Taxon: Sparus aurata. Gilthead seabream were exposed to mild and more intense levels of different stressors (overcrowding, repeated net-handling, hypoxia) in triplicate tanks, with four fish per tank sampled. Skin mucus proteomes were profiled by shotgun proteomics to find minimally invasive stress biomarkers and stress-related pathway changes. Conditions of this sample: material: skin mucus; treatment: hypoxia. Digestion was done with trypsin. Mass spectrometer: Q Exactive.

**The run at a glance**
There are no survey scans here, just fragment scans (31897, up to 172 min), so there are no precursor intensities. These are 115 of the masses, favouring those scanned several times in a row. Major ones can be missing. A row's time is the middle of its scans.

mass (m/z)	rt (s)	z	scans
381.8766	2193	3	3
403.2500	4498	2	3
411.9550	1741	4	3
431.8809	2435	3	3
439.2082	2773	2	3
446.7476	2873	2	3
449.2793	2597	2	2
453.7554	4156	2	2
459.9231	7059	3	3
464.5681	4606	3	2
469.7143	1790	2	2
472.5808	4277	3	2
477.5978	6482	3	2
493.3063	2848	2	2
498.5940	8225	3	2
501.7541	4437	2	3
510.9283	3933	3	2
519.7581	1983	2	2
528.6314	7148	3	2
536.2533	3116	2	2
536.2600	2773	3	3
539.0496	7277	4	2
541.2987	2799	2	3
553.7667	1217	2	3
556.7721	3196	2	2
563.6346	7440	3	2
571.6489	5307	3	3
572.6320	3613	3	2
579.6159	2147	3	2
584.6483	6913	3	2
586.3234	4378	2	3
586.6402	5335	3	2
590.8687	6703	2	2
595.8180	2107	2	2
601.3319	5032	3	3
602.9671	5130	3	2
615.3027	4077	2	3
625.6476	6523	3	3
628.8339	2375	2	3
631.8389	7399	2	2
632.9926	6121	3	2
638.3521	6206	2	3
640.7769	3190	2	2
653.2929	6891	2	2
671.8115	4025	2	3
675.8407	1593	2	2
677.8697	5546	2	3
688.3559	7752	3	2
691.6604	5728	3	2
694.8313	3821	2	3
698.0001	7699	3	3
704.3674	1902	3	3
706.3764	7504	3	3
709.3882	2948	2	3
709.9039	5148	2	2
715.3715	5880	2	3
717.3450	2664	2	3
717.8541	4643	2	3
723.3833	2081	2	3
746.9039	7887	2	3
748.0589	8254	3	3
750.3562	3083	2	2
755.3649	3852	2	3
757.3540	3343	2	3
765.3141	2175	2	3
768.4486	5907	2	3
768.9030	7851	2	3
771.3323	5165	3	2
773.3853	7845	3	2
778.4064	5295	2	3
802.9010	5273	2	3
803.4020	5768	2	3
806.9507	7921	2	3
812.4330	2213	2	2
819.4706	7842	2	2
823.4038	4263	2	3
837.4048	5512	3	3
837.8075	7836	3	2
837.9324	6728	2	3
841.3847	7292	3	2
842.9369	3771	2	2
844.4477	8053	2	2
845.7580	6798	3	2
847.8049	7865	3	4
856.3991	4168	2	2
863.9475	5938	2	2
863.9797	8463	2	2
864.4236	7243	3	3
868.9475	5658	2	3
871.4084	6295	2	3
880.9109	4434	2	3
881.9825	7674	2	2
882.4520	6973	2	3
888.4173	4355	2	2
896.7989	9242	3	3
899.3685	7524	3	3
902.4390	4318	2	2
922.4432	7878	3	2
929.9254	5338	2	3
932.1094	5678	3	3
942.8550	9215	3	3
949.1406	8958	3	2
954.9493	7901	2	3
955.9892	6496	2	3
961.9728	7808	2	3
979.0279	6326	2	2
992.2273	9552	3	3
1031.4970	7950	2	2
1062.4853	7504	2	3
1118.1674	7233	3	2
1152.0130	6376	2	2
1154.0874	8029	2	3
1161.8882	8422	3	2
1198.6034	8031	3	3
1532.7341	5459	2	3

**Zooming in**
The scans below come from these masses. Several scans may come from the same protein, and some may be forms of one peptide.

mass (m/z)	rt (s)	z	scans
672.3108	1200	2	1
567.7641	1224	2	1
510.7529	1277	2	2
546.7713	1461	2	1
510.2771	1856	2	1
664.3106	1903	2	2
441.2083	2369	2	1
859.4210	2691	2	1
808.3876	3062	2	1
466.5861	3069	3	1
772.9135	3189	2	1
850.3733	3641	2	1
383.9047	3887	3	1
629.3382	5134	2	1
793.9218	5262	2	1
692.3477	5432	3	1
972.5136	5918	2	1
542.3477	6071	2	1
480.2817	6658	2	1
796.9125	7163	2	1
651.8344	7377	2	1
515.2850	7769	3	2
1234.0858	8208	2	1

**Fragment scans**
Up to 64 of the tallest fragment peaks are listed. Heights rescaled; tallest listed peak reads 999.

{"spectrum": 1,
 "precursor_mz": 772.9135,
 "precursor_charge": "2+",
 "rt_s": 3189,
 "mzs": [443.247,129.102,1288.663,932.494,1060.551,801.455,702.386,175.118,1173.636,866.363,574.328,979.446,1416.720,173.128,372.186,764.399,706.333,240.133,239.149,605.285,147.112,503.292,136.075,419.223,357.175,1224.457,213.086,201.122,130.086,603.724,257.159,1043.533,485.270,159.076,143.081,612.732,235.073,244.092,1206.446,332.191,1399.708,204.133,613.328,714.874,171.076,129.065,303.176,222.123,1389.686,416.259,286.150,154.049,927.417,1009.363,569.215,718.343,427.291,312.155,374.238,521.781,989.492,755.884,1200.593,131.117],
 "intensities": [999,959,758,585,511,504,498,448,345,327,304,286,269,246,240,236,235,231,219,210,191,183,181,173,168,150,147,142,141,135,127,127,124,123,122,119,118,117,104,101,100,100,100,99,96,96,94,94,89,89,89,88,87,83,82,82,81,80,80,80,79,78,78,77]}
Peak identities:
y1 +R	175.118
y2 +Q	303.176
y3 +I	416.259
y4 +S	503.292
y5 +A	574.328
y6 +Q	702.386
y7 +V	801.455
y8 +M	932.494
y9 +Q	1060.551
y10 +L	1173.636
y11 +D	1288.663
y12 +Q	1416.720
b2 +KQ	257.159
b3 +D	372.186
b4 +L	485.270
b5 +Q	613.328
y2-NH3	286.150
y9-NH3	1043.533
b2-H2O	239.149
b2-NH3	240.133
parent-NH3^2+	764.399
int(AS)	159.076
int(SI-CO)	173.128
int(SI)	201.122
int(QD)	244.092
int(QDL)	357.175
Proposed peptide: KQDLQMVQASIQR
Assignment confidence: secure

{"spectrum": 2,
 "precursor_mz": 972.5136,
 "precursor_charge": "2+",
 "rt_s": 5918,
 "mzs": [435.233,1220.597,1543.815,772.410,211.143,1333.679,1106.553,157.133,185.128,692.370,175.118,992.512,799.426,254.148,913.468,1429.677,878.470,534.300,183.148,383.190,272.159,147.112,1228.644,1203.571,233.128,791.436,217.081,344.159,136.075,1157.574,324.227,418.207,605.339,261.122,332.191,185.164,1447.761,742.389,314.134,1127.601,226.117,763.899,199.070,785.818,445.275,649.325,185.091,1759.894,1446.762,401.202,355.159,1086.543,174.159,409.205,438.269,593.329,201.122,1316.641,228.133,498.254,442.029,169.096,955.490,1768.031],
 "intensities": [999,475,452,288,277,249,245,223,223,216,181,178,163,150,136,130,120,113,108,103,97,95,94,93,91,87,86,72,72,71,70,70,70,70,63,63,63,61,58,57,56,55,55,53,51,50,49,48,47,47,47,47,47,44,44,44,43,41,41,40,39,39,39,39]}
Peak identities:
y1 +R	175.118
y3 +PY	435.233
y4 +V	534.300
y5 +A	605.339
y6 +S	692.370
y7 +V	791.436
y8 +S	878.470
y9 +N	992.512
y10 +N	1106.553
y11 +N	1220.597
y12 +L	1333.679
y13 +L	1446.762
y14 +P	1543.815
y14^2+	772.410
y16 +SE	1759.894
b2 +AL	185.128
b3 +S	272.159
b4 +E	401.202
b5 +P	498.254
y3-NH3	418.207
y11-NH3	1203.571
y14-NH3^2+	763.899
b3-H2O	254.148
b4-H2O	383.190
b6-H2O	593.329
a2	157.133
int(PL-CO)	183.148
int(SE-H2O)	199.070
int(LS)	201.122
int(PL)	211.143
int(SE)	217.081
int(LN)	228.133
int(PY-CO)	233.128
int(PY)	261.122
int(SEP)	314.134
int(PLL)	324.227
int(PLLN)	438.269
imm(Y)	136.075
y13 iso1	1447.761
Proposed peptide: ALSEPLLNNNSVSAVPYR
Assignment confidence: secure
Probable second peptide in the scan: IVQTYHVNMAGTNPYTTINPQEINAK (3+, m/z 973.16): y1 147.112, y3 332.191, y4 445.275, b6 742.389, y7 799.426, y8 913.468, b8 955.490, y10 1127.601, b10 1157.574, y11 1228.644, b13 1429.677

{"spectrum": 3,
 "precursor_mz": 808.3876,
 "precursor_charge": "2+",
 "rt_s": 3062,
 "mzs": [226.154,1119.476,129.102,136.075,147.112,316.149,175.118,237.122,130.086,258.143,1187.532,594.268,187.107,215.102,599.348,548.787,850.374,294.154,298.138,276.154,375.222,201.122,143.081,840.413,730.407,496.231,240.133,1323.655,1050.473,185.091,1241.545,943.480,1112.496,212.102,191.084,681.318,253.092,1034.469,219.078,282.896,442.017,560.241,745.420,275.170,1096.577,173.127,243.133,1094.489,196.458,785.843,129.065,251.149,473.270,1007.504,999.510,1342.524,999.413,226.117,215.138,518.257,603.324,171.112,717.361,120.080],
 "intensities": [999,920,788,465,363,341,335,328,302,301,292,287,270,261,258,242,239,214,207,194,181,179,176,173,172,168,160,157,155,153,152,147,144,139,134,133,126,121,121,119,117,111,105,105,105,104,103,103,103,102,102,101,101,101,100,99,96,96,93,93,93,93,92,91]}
Peak identities:
y1 +K	147.112
y2 +E	276.154
y3 +V	375.222
y9	1050.473
y10 +H	1187.532
y10^2+	594.268
b2 +DV	215.102
b3 +T	316.149
b6 +IHD	681.318
b9 +C(+57.02)GT	999.413
b10 +I	1112.496
b11 +E	1241.545
y1-H2O	129.102
y1-NH3	130.086
y2-H2O	258.143
b3-H2O	298.138
b10-H2O	1094.489
a2	187.107
Proposed peptide: DVTIHDC(+57.02)GTIEVEK
Assignment confidence: secure

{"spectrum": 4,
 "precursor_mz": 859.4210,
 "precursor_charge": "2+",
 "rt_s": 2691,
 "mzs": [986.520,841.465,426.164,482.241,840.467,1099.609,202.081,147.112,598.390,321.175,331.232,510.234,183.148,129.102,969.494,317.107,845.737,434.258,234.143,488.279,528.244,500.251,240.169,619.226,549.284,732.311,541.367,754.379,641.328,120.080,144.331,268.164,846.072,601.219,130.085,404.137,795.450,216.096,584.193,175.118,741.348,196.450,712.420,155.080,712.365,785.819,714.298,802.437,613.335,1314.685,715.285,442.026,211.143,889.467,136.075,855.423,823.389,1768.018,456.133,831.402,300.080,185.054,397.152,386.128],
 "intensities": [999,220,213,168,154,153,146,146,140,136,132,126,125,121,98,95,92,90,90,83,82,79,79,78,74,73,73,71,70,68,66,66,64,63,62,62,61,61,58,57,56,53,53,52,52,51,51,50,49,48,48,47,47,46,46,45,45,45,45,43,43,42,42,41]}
Peak identities:
y1 +K	147.112
y4 +NQV	488.279
y7 +SNL	802.437
y8 +S	889.467
y9 +P	986.520
y10 +L	1099.609
y12 +SQ	1314.685
b2 +NS	202.081
b3 +D	317.107
b4 +S	404.137
b6 +SQ	619.226
b7 +L	732.311
y1-H2O	129.102
y1-NH3	130.085
y9-NH3	969.494
b2-NH3	185.054
b3-NH3	300.080
b4-H2O	386.128
b6-H2O	601.219
b7-H2O	714.298
b7-NH3	715.285
int(LP-CO)	183.148
int(LP)	211.143
int(SQ)	216.096
Proposed peptide: NSDSSQLPSSNLNQVK
Assignment confidence: secure

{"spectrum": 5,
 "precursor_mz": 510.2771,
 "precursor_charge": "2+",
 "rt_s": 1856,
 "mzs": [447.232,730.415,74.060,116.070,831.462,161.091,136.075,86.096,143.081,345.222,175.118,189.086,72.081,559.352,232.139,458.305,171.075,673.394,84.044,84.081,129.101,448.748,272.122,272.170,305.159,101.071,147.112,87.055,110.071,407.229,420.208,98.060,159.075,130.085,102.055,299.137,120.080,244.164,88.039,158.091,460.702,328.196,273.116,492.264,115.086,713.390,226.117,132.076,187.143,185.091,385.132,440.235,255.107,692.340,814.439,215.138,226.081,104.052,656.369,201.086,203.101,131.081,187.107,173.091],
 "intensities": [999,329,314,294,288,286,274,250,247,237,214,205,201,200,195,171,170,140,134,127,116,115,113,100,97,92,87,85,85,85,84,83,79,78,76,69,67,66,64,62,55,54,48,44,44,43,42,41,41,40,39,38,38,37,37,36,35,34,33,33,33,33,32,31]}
Peak identities:
y1 +R	175.118
y2 +G	232.139
y3 +L	345.222
y4 +I	458.305
y5 +T	559.352
y6 +N	673.394
y7 +G	730.415
y8 +T	831.462
b2 +ST	189.086
y1-NH3	158.091
y3-NH3	328.196
y6-NH3	656.369
y7-NH3	713.390
y8-NH3	814.439
y8-H2O^2+	407.229
b2-H2O	171.075
b3-H2O	272.122
a2	161.091
int(TGN-H2O)	255.107
int(TGN)	273.116
imm(T)	74.060
imm(L/I)	86.096
imm(N)	87.055
Proposed peptide: STTGNTILGR
Assignment confidence: secure

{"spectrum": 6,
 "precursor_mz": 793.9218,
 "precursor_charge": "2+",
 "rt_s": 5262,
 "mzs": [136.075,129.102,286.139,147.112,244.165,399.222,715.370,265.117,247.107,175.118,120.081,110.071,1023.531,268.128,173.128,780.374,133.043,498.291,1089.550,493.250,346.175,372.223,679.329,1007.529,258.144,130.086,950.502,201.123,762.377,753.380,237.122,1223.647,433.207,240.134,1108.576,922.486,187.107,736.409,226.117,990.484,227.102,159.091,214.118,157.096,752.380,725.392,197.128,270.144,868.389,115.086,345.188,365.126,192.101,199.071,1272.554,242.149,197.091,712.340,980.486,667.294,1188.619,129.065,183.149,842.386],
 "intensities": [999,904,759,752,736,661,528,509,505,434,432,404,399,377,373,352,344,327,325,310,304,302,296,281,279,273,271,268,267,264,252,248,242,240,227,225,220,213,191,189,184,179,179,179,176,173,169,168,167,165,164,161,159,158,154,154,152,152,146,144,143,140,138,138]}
Peak identities:
y1 +K	147.112
y3 +PQ	372.223
y10	990.484
y11 +V	1089.550
y12 +V	1188.619
b3 +(+42.01)-ATA	286.139
b4 +L	399.222
b5 +V	498.291
y1-H2O	129.102
y1-NH3	130.086
b2-H2O	197.091
b3-H2O	268.128
a2	187.107
a3	258.144
Proposed peptide: (+42.01)-ATALVVSSSAATNPQK
Assignment confidence: probable
Probable second peptide in the scan: YTVSITWGGQHIPK (2+, m/z 793.92): y2 244.165, b2 265.117, y7 736.409, y8 922.486, y9 1023.531, y11 1223.647

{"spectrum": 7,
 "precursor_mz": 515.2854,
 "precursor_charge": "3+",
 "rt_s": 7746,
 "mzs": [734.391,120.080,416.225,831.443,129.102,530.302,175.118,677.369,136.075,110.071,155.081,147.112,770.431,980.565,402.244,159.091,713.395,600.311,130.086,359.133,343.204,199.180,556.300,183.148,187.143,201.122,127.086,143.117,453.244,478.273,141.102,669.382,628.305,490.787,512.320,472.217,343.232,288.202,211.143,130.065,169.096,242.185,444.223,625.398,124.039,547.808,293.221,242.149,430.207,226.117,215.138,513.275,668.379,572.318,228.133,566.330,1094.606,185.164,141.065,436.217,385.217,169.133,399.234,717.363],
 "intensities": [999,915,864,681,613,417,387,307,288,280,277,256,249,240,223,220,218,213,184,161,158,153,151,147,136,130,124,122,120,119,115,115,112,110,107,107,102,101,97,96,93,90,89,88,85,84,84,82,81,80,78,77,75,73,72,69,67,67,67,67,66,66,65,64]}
Peak identities:
y1 +R	175.118
y2 +L	288.202
y3 +N	402.244
y4 +Q	530.302
y5 +F	677.369
y6 +G	734.391
y7 +P	831.443
y7^2+	416.225
b2 +LK	242.185
b5 +WDG	600.311
b6 +L	713.395
y3-NH3	385.217
y4-NH3	513.275
y6-NH3	717.363
a5	572.318
int(PG-CO)	127.086
int(PG)	155.081
int(LP-CO)	183.148
int(LP)	211.143
int(NL)	228.133
int(WDG)	359.133
int(KWD)	430.207
int(WDGL)	472.217
imm(F)	120.080
imm(W)	159.091
Proposed peptide: LKWDGLPGFQNLR
Assignment confidence: secure

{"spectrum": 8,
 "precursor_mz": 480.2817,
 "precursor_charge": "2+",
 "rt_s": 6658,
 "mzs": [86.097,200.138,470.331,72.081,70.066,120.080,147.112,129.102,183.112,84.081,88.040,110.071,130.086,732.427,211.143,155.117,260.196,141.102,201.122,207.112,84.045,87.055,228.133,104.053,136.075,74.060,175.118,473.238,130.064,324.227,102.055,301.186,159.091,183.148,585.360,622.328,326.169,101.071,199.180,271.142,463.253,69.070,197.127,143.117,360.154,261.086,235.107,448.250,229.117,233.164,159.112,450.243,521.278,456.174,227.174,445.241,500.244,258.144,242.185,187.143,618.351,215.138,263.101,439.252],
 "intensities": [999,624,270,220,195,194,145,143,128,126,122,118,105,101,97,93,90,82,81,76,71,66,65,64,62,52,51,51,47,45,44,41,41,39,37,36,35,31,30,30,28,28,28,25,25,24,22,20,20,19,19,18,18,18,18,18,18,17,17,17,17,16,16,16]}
Peak identities:
y1 +K	147.112
y2 +I	260.196
y4 +PL	470.331
y5 +D	585.360
y6 +F	732.427
b2 +NI	228.133
y1-H2O	129.102
y1-NH3	130.086
y2-H2O	242.185
a1	87.055
a2	200.138
int(PL-CO)	183.148
int(LI-CO)	199.180
int(PL)	211.143
int(LI)	227.174
int(FD-CO)	235.107
int(FD)	263.101
int(PLI)	324.227
int(DPL)	326.169
int(FDP)	360.154
int(DPLI)	439.252
int(IFDP)	473.238
imm(P)	70.066
imm(K-NH3)	84.081
imm(L/I)	86.097
imm(D)	88.040
imm(F)	120.080
Proposed peptide: NIFDPLIK
Assignment confidence: secure

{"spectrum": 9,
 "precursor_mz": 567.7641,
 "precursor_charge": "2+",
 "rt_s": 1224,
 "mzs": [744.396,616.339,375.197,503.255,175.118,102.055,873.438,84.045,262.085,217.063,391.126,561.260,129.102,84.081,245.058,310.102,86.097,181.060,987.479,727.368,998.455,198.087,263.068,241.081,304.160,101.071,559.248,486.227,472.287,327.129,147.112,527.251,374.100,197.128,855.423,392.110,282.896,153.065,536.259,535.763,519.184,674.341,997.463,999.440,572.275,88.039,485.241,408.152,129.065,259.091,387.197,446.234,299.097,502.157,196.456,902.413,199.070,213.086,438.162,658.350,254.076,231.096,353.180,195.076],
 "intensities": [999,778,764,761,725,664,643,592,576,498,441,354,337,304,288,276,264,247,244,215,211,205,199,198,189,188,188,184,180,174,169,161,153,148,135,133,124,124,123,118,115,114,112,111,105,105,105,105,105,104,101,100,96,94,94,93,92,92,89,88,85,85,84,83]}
Peak identities:
y1 +R	175.118
y2 +E	304.160
y3 +A	375.197
y4 +Q	503.255
y5 +L	616.339
y6 +Q	744.396
y7 +E	873.438
y8 +N	987.479
b2 +M(+15.99)N	262.085
b3 +E	391.126
b4 +Q	519.184
y4-H2O	485.241
y4-NH3	486.227
y6-NH3	727.368
y7-H2O	855.423
b2-CH4SO	198.087
b2-NH3	245.058
b3-CH4SO	327.129
b3-NH3	374.100
b4-NH3	502.157
parent-CH4SO^2+	535.763
parent-NH3^2+	559.248
imm(E-H2O)	84.045
imm(L/I)	86.097
imm(Q)	101.071
imm(E)	102.055
parent-CH4SO^2+ iso1	536.259
Proposed peptide: M(+15.99)NEQLQAER
Assignment confidence: secure

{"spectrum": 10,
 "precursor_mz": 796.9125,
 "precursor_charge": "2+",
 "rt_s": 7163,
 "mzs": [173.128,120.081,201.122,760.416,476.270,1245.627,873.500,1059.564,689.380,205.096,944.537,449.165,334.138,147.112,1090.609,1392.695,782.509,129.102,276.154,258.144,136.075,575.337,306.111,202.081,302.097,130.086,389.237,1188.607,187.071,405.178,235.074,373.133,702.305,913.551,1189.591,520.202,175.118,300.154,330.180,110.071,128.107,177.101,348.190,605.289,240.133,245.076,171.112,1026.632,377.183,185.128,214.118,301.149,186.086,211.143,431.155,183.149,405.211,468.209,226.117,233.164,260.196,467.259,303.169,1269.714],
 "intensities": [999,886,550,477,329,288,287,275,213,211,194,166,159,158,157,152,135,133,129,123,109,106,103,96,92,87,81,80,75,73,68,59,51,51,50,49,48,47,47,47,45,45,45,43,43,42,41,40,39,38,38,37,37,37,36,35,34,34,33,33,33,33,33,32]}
Peak identities: none
Proposed peptide: none found

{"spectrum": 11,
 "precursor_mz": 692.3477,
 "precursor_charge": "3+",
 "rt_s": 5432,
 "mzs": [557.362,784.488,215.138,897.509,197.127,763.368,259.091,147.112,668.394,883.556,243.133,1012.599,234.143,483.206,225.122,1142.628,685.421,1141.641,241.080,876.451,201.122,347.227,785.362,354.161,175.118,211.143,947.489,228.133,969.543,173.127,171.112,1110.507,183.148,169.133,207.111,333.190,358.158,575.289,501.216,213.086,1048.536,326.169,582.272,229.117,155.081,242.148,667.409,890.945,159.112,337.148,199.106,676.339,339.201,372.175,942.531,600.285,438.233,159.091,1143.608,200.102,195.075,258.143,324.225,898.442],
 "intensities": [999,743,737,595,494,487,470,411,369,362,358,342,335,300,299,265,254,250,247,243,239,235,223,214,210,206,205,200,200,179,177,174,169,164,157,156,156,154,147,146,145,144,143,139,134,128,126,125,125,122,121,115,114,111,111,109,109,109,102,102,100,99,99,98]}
Peak identities:
y1 +K	147.112
y3 +YQ	438.233
y4 +H	575.289
y5 +T	676.339
y6 +S	763.368
y7 +I	876.451
y8 +A	947.489
y9 +T	1048.536
b2 +TP	199.106
b7	785.362
b8 +L	898.442
y2-NH3	258.143
a2	171.112
Proposed peptide: TPLTQDELETAISTHYQK
Assignment confidence: secure

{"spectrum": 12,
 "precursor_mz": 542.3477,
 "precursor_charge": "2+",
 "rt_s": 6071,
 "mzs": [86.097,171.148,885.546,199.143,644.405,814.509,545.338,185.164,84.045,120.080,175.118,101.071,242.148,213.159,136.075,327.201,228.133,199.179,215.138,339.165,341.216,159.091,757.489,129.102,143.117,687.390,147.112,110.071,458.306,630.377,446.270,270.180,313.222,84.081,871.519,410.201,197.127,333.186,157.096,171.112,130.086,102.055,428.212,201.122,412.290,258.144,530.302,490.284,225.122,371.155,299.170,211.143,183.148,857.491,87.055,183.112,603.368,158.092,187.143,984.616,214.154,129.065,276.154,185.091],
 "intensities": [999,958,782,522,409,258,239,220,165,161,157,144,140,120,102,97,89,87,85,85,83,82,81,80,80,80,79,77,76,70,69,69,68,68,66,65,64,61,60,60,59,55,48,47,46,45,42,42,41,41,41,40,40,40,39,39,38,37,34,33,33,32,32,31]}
Peak identities:
y1 +R	175.118
y4 +GIL	458.306
y5 +S	545.338
y6 +V	644.405
y7 +I	757.489
y8 +G	814.509
y9 +A	885.546
y10 +V	984.616
b2 +VV	199.143
b3 +A	270.180
b4 +G	327.201
y1-NH3	158.092
a2	171.148
int(AG-CO)	101.071
int(AG)	129.065
int(VA-CO)	143.117
int(VA)	171.112
int(IV-CO)	185.164
int(IV)	213.159
int(VAG)	228.133
int(AGI)	242.148
int(SGI)	258.144
int(VAGI)	341.216
imm(L/I)	86.097
Proposed peptide: VVAGIVSGILR
Assignment confidence: secure

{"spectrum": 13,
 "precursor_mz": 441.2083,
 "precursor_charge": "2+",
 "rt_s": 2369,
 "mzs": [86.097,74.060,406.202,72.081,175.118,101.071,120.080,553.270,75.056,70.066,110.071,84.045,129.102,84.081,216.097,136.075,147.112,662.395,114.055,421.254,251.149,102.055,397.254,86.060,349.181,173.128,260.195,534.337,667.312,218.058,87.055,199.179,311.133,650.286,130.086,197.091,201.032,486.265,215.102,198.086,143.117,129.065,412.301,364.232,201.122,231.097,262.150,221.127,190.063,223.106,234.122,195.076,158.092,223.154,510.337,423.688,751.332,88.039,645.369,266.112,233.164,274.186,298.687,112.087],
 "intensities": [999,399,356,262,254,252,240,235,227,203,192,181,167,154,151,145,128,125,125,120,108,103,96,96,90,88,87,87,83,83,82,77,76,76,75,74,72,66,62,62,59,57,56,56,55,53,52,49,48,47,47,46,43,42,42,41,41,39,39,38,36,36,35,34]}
Peak identities:
y1 +R	175.118
y2 +S	262.150
y3 +S	349.181
y4 +G	406.202
y5 +F	553.270
y6 +N	667.312
b1 +(+42.01)-A	114.055
b2 +T	215.102
y1-NH3	158.092
y6-NH3	650.286
y7-NH3	751.332
b2-H2O	197.091
b3-H2O	311.133
a1	86.060
imm(T)	74.060
imm(N)	87.055
imm(R-NH3)	112.087
imm(F)	120.080
Proposed peptide: (+42.01)-ATNFGSSR
Assignment confidence: secure

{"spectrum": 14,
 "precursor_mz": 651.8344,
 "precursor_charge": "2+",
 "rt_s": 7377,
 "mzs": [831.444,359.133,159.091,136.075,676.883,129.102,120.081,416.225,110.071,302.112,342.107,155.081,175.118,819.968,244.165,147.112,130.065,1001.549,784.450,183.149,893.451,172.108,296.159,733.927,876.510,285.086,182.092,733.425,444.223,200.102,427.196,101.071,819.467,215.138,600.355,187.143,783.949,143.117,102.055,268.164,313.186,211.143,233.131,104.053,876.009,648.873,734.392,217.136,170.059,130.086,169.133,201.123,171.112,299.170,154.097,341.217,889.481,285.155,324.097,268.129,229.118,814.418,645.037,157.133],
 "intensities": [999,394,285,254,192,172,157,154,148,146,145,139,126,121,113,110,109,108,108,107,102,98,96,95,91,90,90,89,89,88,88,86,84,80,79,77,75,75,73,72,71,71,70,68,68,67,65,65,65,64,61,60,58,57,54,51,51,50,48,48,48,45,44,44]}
Relative to scan 7, the neutral mass is about 241.18 Da lighter. Shared peaks include scan 7's y1, y6, y7 and y7^2+. Moved by the same mass: that scan's b5 to 359.133 (b3 here).
Peak identities:
y1 +R	175.118
y6	734.392
y7 +P	831.444
y7^2+	416.225
y9 +GL	1001.549
b2 +WD	302.112
b3 +G	359.133
y7-NH3	814.418
int(GLP)	268.164
imm(Q)	101.071
imm(F)	120.081
imm(W)	159.091
Proposed peptide: WDGLPGFQNLR
Assignment confidence: secure

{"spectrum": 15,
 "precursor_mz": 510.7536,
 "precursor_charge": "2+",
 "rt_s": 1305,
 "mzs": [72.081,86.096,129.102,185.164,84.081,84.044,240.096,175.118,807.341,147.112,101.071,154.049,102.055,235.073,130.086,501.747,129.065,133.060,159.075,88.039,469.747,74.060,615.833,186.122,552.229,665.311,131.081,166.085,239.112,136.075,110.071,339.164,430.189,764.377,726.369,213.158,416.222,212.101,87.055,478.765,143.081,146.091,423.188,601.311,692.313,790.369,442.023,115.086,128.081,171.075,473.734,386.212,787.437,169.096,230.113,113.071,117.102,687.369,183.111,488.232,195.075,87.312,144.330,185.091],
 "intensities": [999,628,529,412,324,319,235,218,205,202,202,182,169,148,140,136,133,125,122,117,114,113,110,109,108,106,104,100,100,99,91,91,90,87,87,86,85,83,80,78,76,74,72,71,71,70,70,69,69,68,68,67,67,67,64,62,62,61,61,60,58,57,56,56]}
Peak identities:
y1 +K	147.112
y3 +M(+15.99)E	423.188
y4 +E	552.229
y5 +L	665.311
y6 +V	764.377
y1-H2O	129.102
y1-NH3	130.086
y4-CH4SO	488.232
y5-CH4SO	601.311
b2-H2O	239.112
b2-NH3	240.096
b3-NH3	339.164
a1	101.071
parent-H2O^2+	501.747
imm(V)	72.081
imm(E-H2O)	84.044
imm(K-NH3)	84.081
imm(L/I)	86.096
imm(E)	102.055
Proposed peptide: QQVLEM(+15.99)EK
Assignment confidence: secure

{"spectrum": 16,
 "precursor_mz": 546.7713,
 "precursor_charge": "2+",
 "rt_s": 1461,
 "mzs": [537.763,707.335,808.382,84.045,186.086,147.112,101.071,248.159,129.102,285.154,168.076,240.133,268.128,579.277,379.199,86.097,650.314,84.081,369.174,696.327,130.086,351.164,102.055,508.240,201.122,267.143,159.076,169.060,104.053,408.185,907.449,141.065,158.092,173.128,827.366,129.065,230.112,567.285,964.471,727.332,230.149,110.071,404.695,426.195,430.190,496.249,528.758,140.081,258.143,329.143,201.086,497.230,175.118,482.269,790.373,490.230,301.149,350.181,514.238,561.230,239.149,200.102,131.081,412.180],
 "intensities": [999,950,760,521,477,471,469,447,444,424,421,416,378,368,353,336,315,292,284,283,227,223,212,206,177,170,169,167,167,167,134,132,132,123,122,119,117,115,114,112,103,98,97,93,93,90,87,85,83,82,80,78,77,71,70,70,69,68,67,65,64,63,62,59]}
Peak identities:
y1 +K	147.112
y2 +T	248.159
y3 +M	379.199
y4 +E	508.240
y5 +A	579.277
y6 +A	650.314
y7 +G	707.335
y8 +T	808.382
y8^2+	404.695
y9 +V	907.449
y10 +G	964.471
b2 +QG	186.086
b3 +V	285.154
y1-H2O	129.102
y1-NH3	130.086
y2-H2O	230.149
y4-H2O	490.230
y8-H2O	790.373
b2-H2O	168.076
b2-NH3	169.060
b3-H2O	267.143
b3-NH3	268.128
b4-NH3	369.174
b5-NH3	426.195
b6-H2O	496.249
b6-NH3	497.230
b7-H2O	567.285
b8-H2O	696.327
b9-H2O	827.366
a1	101.071
a2	158.092
parent-H2O^2+	537.763
int(GA)	129.065
int(TG-CO)	131.081
int(TG-H2O)	141.065
int(TG)	159.076
int(VT-CO)	173.128
int(GAA)	200.102
int(AE)	201.086
int(VT)	201.122
int(TGA)	230.112
int(GVT-H2O)	240.133
int(GVT)	258.143
int(TGAA)	301.149
int(GAAE)	329.143
imm(E-H2O)	84.045
imm(K-NH3)	84.081
imm(E)	102.055
imm(M)	104.053
Proposed peptide: QGVTGAAEMTK
Assignment confidence: secure

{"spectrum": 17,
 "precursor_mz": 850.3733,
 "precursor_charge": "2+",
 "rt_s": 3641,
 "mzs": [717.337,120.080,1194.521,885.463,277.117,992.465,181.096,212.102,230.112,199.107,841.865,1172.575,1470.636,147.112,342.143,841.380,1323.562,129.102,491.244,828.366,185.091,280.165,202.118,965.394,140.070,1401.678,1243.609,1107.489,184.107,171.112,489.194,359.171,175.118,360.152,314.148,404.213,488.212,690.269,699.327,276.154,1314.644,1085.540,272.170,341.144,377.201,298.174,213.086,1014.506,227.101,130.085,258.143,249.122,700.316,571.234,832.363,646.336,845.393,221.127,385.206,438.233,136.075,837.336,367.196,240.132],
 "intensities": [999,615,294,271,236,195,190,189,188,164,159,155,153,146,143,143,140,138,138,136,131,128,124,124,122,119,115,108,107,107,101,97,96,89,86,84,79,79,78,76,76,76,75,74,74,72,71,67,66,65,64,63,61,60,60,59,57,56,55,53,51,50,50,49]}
Peak identities:
y1 +K	147.112
y2 +E	276.154
y3 +T	377.201
y4 +N	491.244
y6 +PE	717.337
y7 +Q	845.393
y8 +F	992.465
y9 +D	1107.489
y10 +S	1194.521
y12 +FE	1470.636
b2 +QT	230.112
y1-H2O	129.102
y1-NH3	130.085
y2-H2O	258.143
y6-H2O	699.327
y6-NH3	700.316
y7-NH3	828.366
b2-H2O	212.102
b2-NH3	213.086
b3-H2O	359.171
b3-NH3	360.152
b4-H2O	488.212
b4-NH3	489.194
b6-H2O	690.269
b7-H2O	837.336
b8-H2O	965.394
a2	202.118
parent-NH3^2+	841.865
int(TF-CO)	221.127
int(PE)	227.101
int(TF)	249.122
int(FE)	277.117
int(PEN)	341.144
int(PENTE)	571.234
imm(F)	120.080
Proposed peptide: QTFESDFQPENTEK
Assignment confidence: secure
Probable second peptide in the scan: PTVSAASAEPAALEGAEK (2+, m/z 849.93): b2 199.107, b3 298.174, b4 385.206, y4 404.213, y6 646.336, y9 885.463, y10 1014.506, y11 1085.540, y12 1172.575, y13 1243.609, y14 1314.644, y15 1401.678

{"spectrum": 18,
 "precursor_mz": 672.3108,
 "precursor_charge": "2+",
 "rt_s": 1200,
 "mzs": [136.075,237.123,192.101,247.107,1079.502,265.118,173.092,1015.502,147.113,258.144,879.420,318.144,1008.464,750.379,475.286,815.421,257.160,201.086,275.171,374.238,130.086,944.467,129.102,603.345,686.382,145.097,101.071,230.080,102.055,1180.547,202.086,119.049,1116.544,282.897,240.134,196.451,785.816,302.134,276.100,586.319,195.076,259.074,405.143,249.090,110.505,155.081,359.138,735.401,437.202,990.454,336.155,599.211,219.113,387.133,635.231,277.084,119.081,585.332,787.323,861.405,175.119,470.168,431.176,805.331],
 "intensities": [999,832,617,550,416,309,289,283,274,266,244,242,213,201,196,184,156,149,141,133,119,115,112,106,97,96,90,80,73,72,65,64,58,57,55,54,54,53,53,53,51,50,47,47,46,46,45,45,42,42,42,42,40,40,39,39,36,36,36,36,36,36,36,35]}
Peak identities:
y1 +K	147.113
y2 +Q	275.171
y3 +V	374.238
y4 +T	475.286
y5 +Q	603.345
y6 +M(+15.99)	750.379
y7 +E	879.420
y8 +E	1008.464
y9 +A	1079.502
y10 +T	1180.547
b2 +YT	265.118
b3 +A	336.155
y1-H2O	129.102
y1-NH3	130.086
y2-H2O	257.160
y2-NH3	258.144
y5-H2O	585.332
y5-NH3	586.319
y6-CH4SO	686.382
y7-CH4SO	815.421
y7-H2O	861.405
y8-CH4SO	944.467
y8-H2O	990.454
y9-CH4SO	1015.502
y10-CH4SO	1116.544
b2-H2O	247.107
b3-H2O	318.144
b7-CH4SO	805.331
a2	237.123
int(TA-CO)	145.097
int(TA-H2O)	155.081
int(TA)	173.092
int(AE)	201.086
int(EM(+15.99)-CO)	249.090
int(EM(+15.99)-H2O)	259.074
int(M(+15.99)Q)	276.100
int(EM(+15.99))	277.084
int(TAE)	302.134
int(EM(+15.99)Q-H2O)	387.133
int(EM(+15.99)Q)	405.143
int(TAEE)	431.176
imm(Q)	101.071
imm(E)	102.055
imm(Y)	136.075
Proposed peptide: YTAEEM(+15.99)QTVQK
Assignment confidence: secure

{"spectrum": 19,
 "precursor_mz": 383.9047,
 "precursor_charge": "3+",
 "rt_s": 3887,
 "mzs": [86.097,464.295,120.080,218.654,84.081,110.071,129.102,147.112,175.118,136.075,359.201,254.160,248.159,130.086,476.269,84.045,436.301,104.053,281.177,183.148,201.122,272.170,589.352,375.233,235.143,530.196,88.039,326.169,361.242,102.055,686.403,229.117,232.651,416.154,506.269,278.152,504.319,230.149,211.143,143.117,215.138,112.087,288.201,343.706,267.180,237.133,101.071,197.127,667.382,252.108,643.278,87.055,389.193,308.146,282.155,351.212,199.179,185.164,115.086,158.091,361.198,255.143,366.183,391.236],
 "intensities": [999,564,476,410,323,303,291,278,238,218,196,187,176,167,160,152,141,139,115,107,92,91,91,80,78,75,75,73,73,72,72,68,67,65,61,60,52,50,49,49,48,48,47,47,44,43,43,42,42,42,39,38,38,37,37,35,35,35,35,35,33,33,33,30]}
Peak identities:
y1 +K	147.112
y2 +T	248.159
y3 +L	361.242
y4 +D	476.269
y5 +L	589.352
y6 +P	686.403
y6^2+	343.706
b2 +PR	254.160
b3 +P	351.212
b4 +L	464.295
b4^2+	232.651
b5^2+ +P	281.177
y1-H2O	129.102
y1-NH3	130.086
y2-H2O	230.149
b2-NH3	237.133
b5-H2O^2+	272.170
a4	436.301
int(PL-CO)	183.148
int(LT-H2O)	197.127
int(LD-CO)	201.122
int(PL)	211.143
int(LT)	215.138
int(LD)	229.117
int(PLD)	326.169
imm(K-NH3)	84.081
imm(L/I)	86.097
imm(D)	88.039
imm(R-NH3)	112.087
Proposed peptide: PRPLPLDLTK
Assignment confidence: secure

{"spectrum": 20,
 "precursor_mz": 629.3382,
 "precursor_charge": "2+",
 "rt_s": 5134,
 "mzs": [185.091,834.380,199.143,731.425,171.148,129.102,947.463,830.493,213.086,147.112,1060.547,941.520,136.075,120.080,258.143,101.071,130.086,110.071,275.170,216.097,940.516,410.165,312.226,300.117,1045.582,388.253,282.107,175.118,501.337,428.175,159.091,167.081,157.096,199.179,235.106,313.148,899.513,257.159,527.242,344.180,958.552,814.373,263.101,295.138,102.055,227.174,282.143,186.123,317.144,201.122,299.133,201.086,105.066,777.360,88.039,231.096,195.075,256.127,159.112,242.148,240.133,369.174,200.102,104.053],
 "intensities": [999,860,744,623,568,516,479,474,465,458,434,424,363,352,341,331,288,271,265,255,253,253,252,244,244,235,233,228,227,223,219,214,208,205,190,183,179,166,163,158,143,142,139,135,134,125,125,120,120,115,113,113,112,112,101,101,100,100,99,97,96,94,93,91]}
Peak identities:
y1 +K	147.112
y2 +Q	275.170
y3 +L	388.253
y4 +L	501.337
y6 +TE	731.425
y7 +V	830.493
y8 +Q	958.552
y9 +S	1045.582
b2 +DP	213.086
b3 +S	300.117
b4 +Q	428.175
b5 +V	527.242
y1-H2O	129.102
y1-NH3	130.086
y2-H2O	257.159
y2-NH3	258.143
y8-NH3	941.520
b2-H2O	195.075
b3-H2O	282.107
b4-H2O	410.165
a1	88.039
a2	185.091
int(PSQ-H2O)	295.138
int(PSQ)	313.148
int(TEL)	344.180
imm(Q)	101.071
imm(E)	102.055
Proposed peptide: DPSQVTELLQK
Assignment confidence: secure

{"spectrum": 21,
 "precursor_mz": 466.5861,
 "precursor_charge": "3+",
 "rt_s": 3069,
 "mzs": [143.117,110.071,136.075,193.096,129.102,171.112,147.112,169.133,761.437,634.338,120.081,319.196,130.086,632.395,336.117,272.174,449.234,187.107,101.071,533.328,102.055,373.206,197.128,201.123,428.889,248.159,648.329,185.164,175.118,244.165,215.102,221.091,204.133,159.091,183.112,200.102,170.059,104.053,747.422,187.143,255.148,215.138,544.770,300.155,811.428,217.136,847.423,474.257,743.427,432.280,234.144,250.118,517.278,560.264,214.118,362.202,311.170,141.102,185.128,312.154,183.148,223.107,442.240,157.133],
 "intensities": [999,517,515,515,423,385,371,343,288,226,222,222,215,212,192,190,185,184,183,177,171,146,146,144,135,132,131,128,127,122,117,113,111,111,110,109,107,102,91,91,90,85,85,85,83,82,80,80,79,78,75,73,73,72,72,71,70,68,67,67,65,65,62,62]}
Peak identities:
y1 +K	147.112
y3 +PE	373.206
y3^2+	187.107
y4 +T	474.257
y7 +SLH	811.428
y9^2+ +NY	544.770
y11^3+ +PV	428.889
y1-H2O	129.102
y1-NH3	130.086
a2	183.148
int(PVN)	311.170
imm(E)	102.055
imm(H)	110.071
imm(Y)	136.075
Proposed peptide: LPVNYSLHTPEK
Assignment confidence: probable
Probable second peptide in the scan: GLEVTIATK (2+, m/z 466.28): b2 171.112, y2 248.159, b3 300.155, y3 319.196, y4 432.280, y5 533.328, y6 632.395, y7 761.437

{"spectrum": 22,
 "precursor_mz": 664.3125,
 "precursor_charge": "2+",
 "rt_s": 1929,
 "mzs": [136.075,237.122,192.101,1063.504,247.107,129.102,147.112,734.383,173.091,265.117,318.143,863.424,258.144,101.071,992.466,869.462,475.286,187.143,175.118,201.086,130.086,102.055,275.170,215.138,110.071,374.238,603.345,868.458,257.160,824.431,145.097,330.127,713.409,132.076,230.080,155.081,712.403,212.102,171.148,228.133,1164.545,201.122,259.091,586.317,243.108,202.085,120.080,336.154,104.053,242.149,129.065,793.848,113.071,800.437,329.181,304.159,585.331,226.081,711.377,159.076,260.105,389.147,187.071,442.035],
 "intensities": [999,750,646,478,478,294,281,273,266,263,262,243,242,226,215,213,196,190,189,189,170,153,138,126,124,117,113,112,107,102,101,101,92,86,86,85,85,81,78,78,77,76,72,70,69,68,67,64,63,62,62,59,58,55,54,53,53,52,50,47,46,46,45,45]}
Against scan 18, this peptide measures about 16.00 Da lighter. Recurring here: that scan's b2, b3, y1, y2, y3, y4 and y5. Shifted by that mass: that scan's y6 to 734.383, y7 to 863.424, y8 to 992.466, y9 to 1063.504, y10 to 1164.545.
Peak identities:
y1 +K	147.112
y2 +Q	275.170
y3 +V	374.238
y4 +T	475.286
y5 +Q	603.345
y6 +M	734.383
y7 +E	863.424
y8 +E	992.466
y9 +A	1063.504
y10 +T	1164.545
b2 +YT	265.117
b3 +A	336.154
y1-H2O	129.102
y1-NH3	130.086
y2-H2O	257.160
y2-NH3	258.144
y5-H2O	585.331
y5-NH3	586.317
b2-H2O	247.107
b3-H2O	318.143
a2	237.122
int(TA-CO)	145.097
int(TA-H2O)	155.081
int(TA)	173.091
int(AE)	201.086
int(TV)	201.122
int(VQ)	228.133
int(EE)	259.091
int(MQ)	260.105
int(QTV)	329.181
int(AEE)	330.127
int(EMQ)	389.147
imm(Q)	101.071
imm(E)	102.055
imm(M)	104.053
imm(Y)	136.075
Proposed peptide: YTAEEMQTVQK
Assignment confidence: secure

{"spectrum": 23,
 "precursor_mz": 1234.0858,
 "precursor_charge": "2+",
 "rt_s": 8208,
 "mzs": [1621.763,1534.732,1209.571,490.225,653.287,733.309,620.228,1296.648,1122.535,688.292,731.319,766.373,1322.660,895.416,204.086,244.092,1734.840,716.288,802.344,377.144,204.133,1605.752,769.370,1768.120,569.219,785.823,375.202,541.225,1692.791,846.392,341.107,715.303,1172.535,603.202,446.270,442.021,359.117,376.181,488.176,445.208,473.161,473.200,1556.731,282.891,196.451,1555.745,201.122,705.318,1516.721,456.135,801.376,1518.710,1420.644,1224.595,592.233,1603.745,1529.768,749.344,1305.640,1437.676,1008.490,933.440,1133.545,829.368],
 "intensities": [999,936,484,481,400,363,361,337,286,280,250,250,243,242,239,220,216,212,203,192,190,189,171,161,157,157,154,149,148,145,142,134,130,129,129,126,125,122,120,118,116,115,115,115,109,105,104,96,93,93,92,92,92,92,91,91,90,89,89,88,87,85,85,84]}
Peak identities:
y2 +GK	204.133
y4 +GD	376.181
y5 +N	490.225
y6 +Y	653.287
y7 +L	766.373
y8 +E	895.416
y9 +I	1008.490
y11 +GG	1122.535
y12 +S	1209.571
y13 +I	1322.660
y14 +D	1437.676
y15 +P	1534.732
y16 +S	1621.763
y17 +I	1734.840
b6	733.309
b7 +I	846.392
b8 +S	933.440
y5-NH3	473.200
y7-NH3	749.344
y13-NH3	1305.640
y14-NH3	1420.644
y15-H2O	1516.721
y16-H2O	1603.745
b5-NH3	569.219
b6-H2O	715.303
b6-NH3	716.288
b7-NH3	829.368
b15-NH3	1555.745
a2	201.122
a6	705.318
int(DQ)	244.092
int(DQD)	359.117
int(NFI)	375.202
int(DNF)	377.144
int(DQDN)	473.161
Proposed peptide: IDQDNFISPDISGGIELYNGDGK
Assignment confidence: secure

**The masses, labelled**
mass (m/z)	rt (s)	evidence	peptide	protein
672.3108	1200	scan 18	YTAEEM(+15.99)QTVQK	GTPase IMAP family member 7-like (A0A671V9X4)
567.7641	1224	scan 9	M(+15.99)NEQLQAER	GTPase IMAP family member 7-like (A0A671V9X4)
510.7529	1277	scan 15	QQVLEM(+15.99)EK	Trichohyalin-like (A0A671U6P6)
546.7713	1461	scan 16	QGVTGAAEMTK	Alpha-synuclein-like (A0A671VE22)
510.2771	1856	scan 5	STTGNTILGR	GTPase IMAP family member 7-like (A0A671V9X4)
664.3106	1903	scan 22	YTAEEMQTVQK	GTPase IMAP family member 7-like (A0A671V9X4)
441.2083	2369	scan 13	(+42.01)-ATNFGSSR	a variant or close relative of GTPase IMAP family member 7-like (A0A671V9X4)
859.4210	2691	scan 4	NSDSSQLPSSNLNQVK	PRKCA
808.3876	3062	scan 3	DVTIHDC(+57.02)GTIEVEK	PPIB
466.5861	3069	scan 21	LPVNYSLHTPEK	DOCK8
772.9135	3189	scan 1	KQDLQMVQASIQR	atp6v1e1b
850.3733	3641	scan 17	QTFESDFQPENTEK	DOCK8
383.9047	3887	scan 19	PRPLPLDLTK	Trichohyalin-like (A0A671U6P6)
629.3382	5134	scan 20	DPSQVTELLQK	GTPase IMAP family member 7-like (A0A671V9X4)
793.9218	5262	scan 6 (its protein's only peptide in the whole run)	(+42.01)-ATALVVSSSAATNPQK	EIF4E (rests on one peptide)
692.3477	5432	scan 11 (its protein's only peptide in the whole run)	TPLTQDELETAISTHYQK	THAP12 (rests on one peptide)
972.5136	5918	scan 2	ALSEPLLNNNSVSAVPYR	BAIAP2L1
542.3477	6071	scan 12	VVAGIVSGILR	GTPase IMAP family member 7-like (A0A671V9X4)
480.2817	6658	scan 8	NIFDPLIK	GTPase IMAP family member 7-like (A0A671V9X4)
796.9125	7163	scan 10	unknown	-
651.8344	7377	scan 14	WDGLPGFQNLR	SCPEP1
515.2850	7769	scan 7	LKWDGLPGFQNLR	SCPEP1
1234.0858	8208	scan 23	IDQDNFISPDISGGIELYNGDGK	atp6v1e1b

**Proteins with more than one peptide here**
- Scans 1 and 23: 2 peptides of ATPase H+ transporting V1 subunit E1b (atp6v1e1b, A0A671VVI6). These scans cover residues 178-190 and 207-229 of its 266 residues.
- Scans 5, 8, 9, 12, 13, 18, 20 and 22: 7 peptides of GTPase IMAP family member 7-like (LOC115591705, A0A671V9X4) or of its close relatives.
- Scans 7 and 14: 2 peptides of Carboxypeptidase (SCPEP1, A0A671UCM1). These scans cover residues 373-385 of its 472 residues.
- Scans 15 and 19: 2 peptides of Trichohyalin-like (LOC115581325, A0A671U6P6). These scans cover residues 419-428 and 1217-1224 of its 1775 residues.
- Scans 17 and 21: 2 peptides of Dedicator of cytokinesis 8 (DOCK8, A0A671TUV6). These scans cover residues 129-142 and 655-666 of its 2040 residues.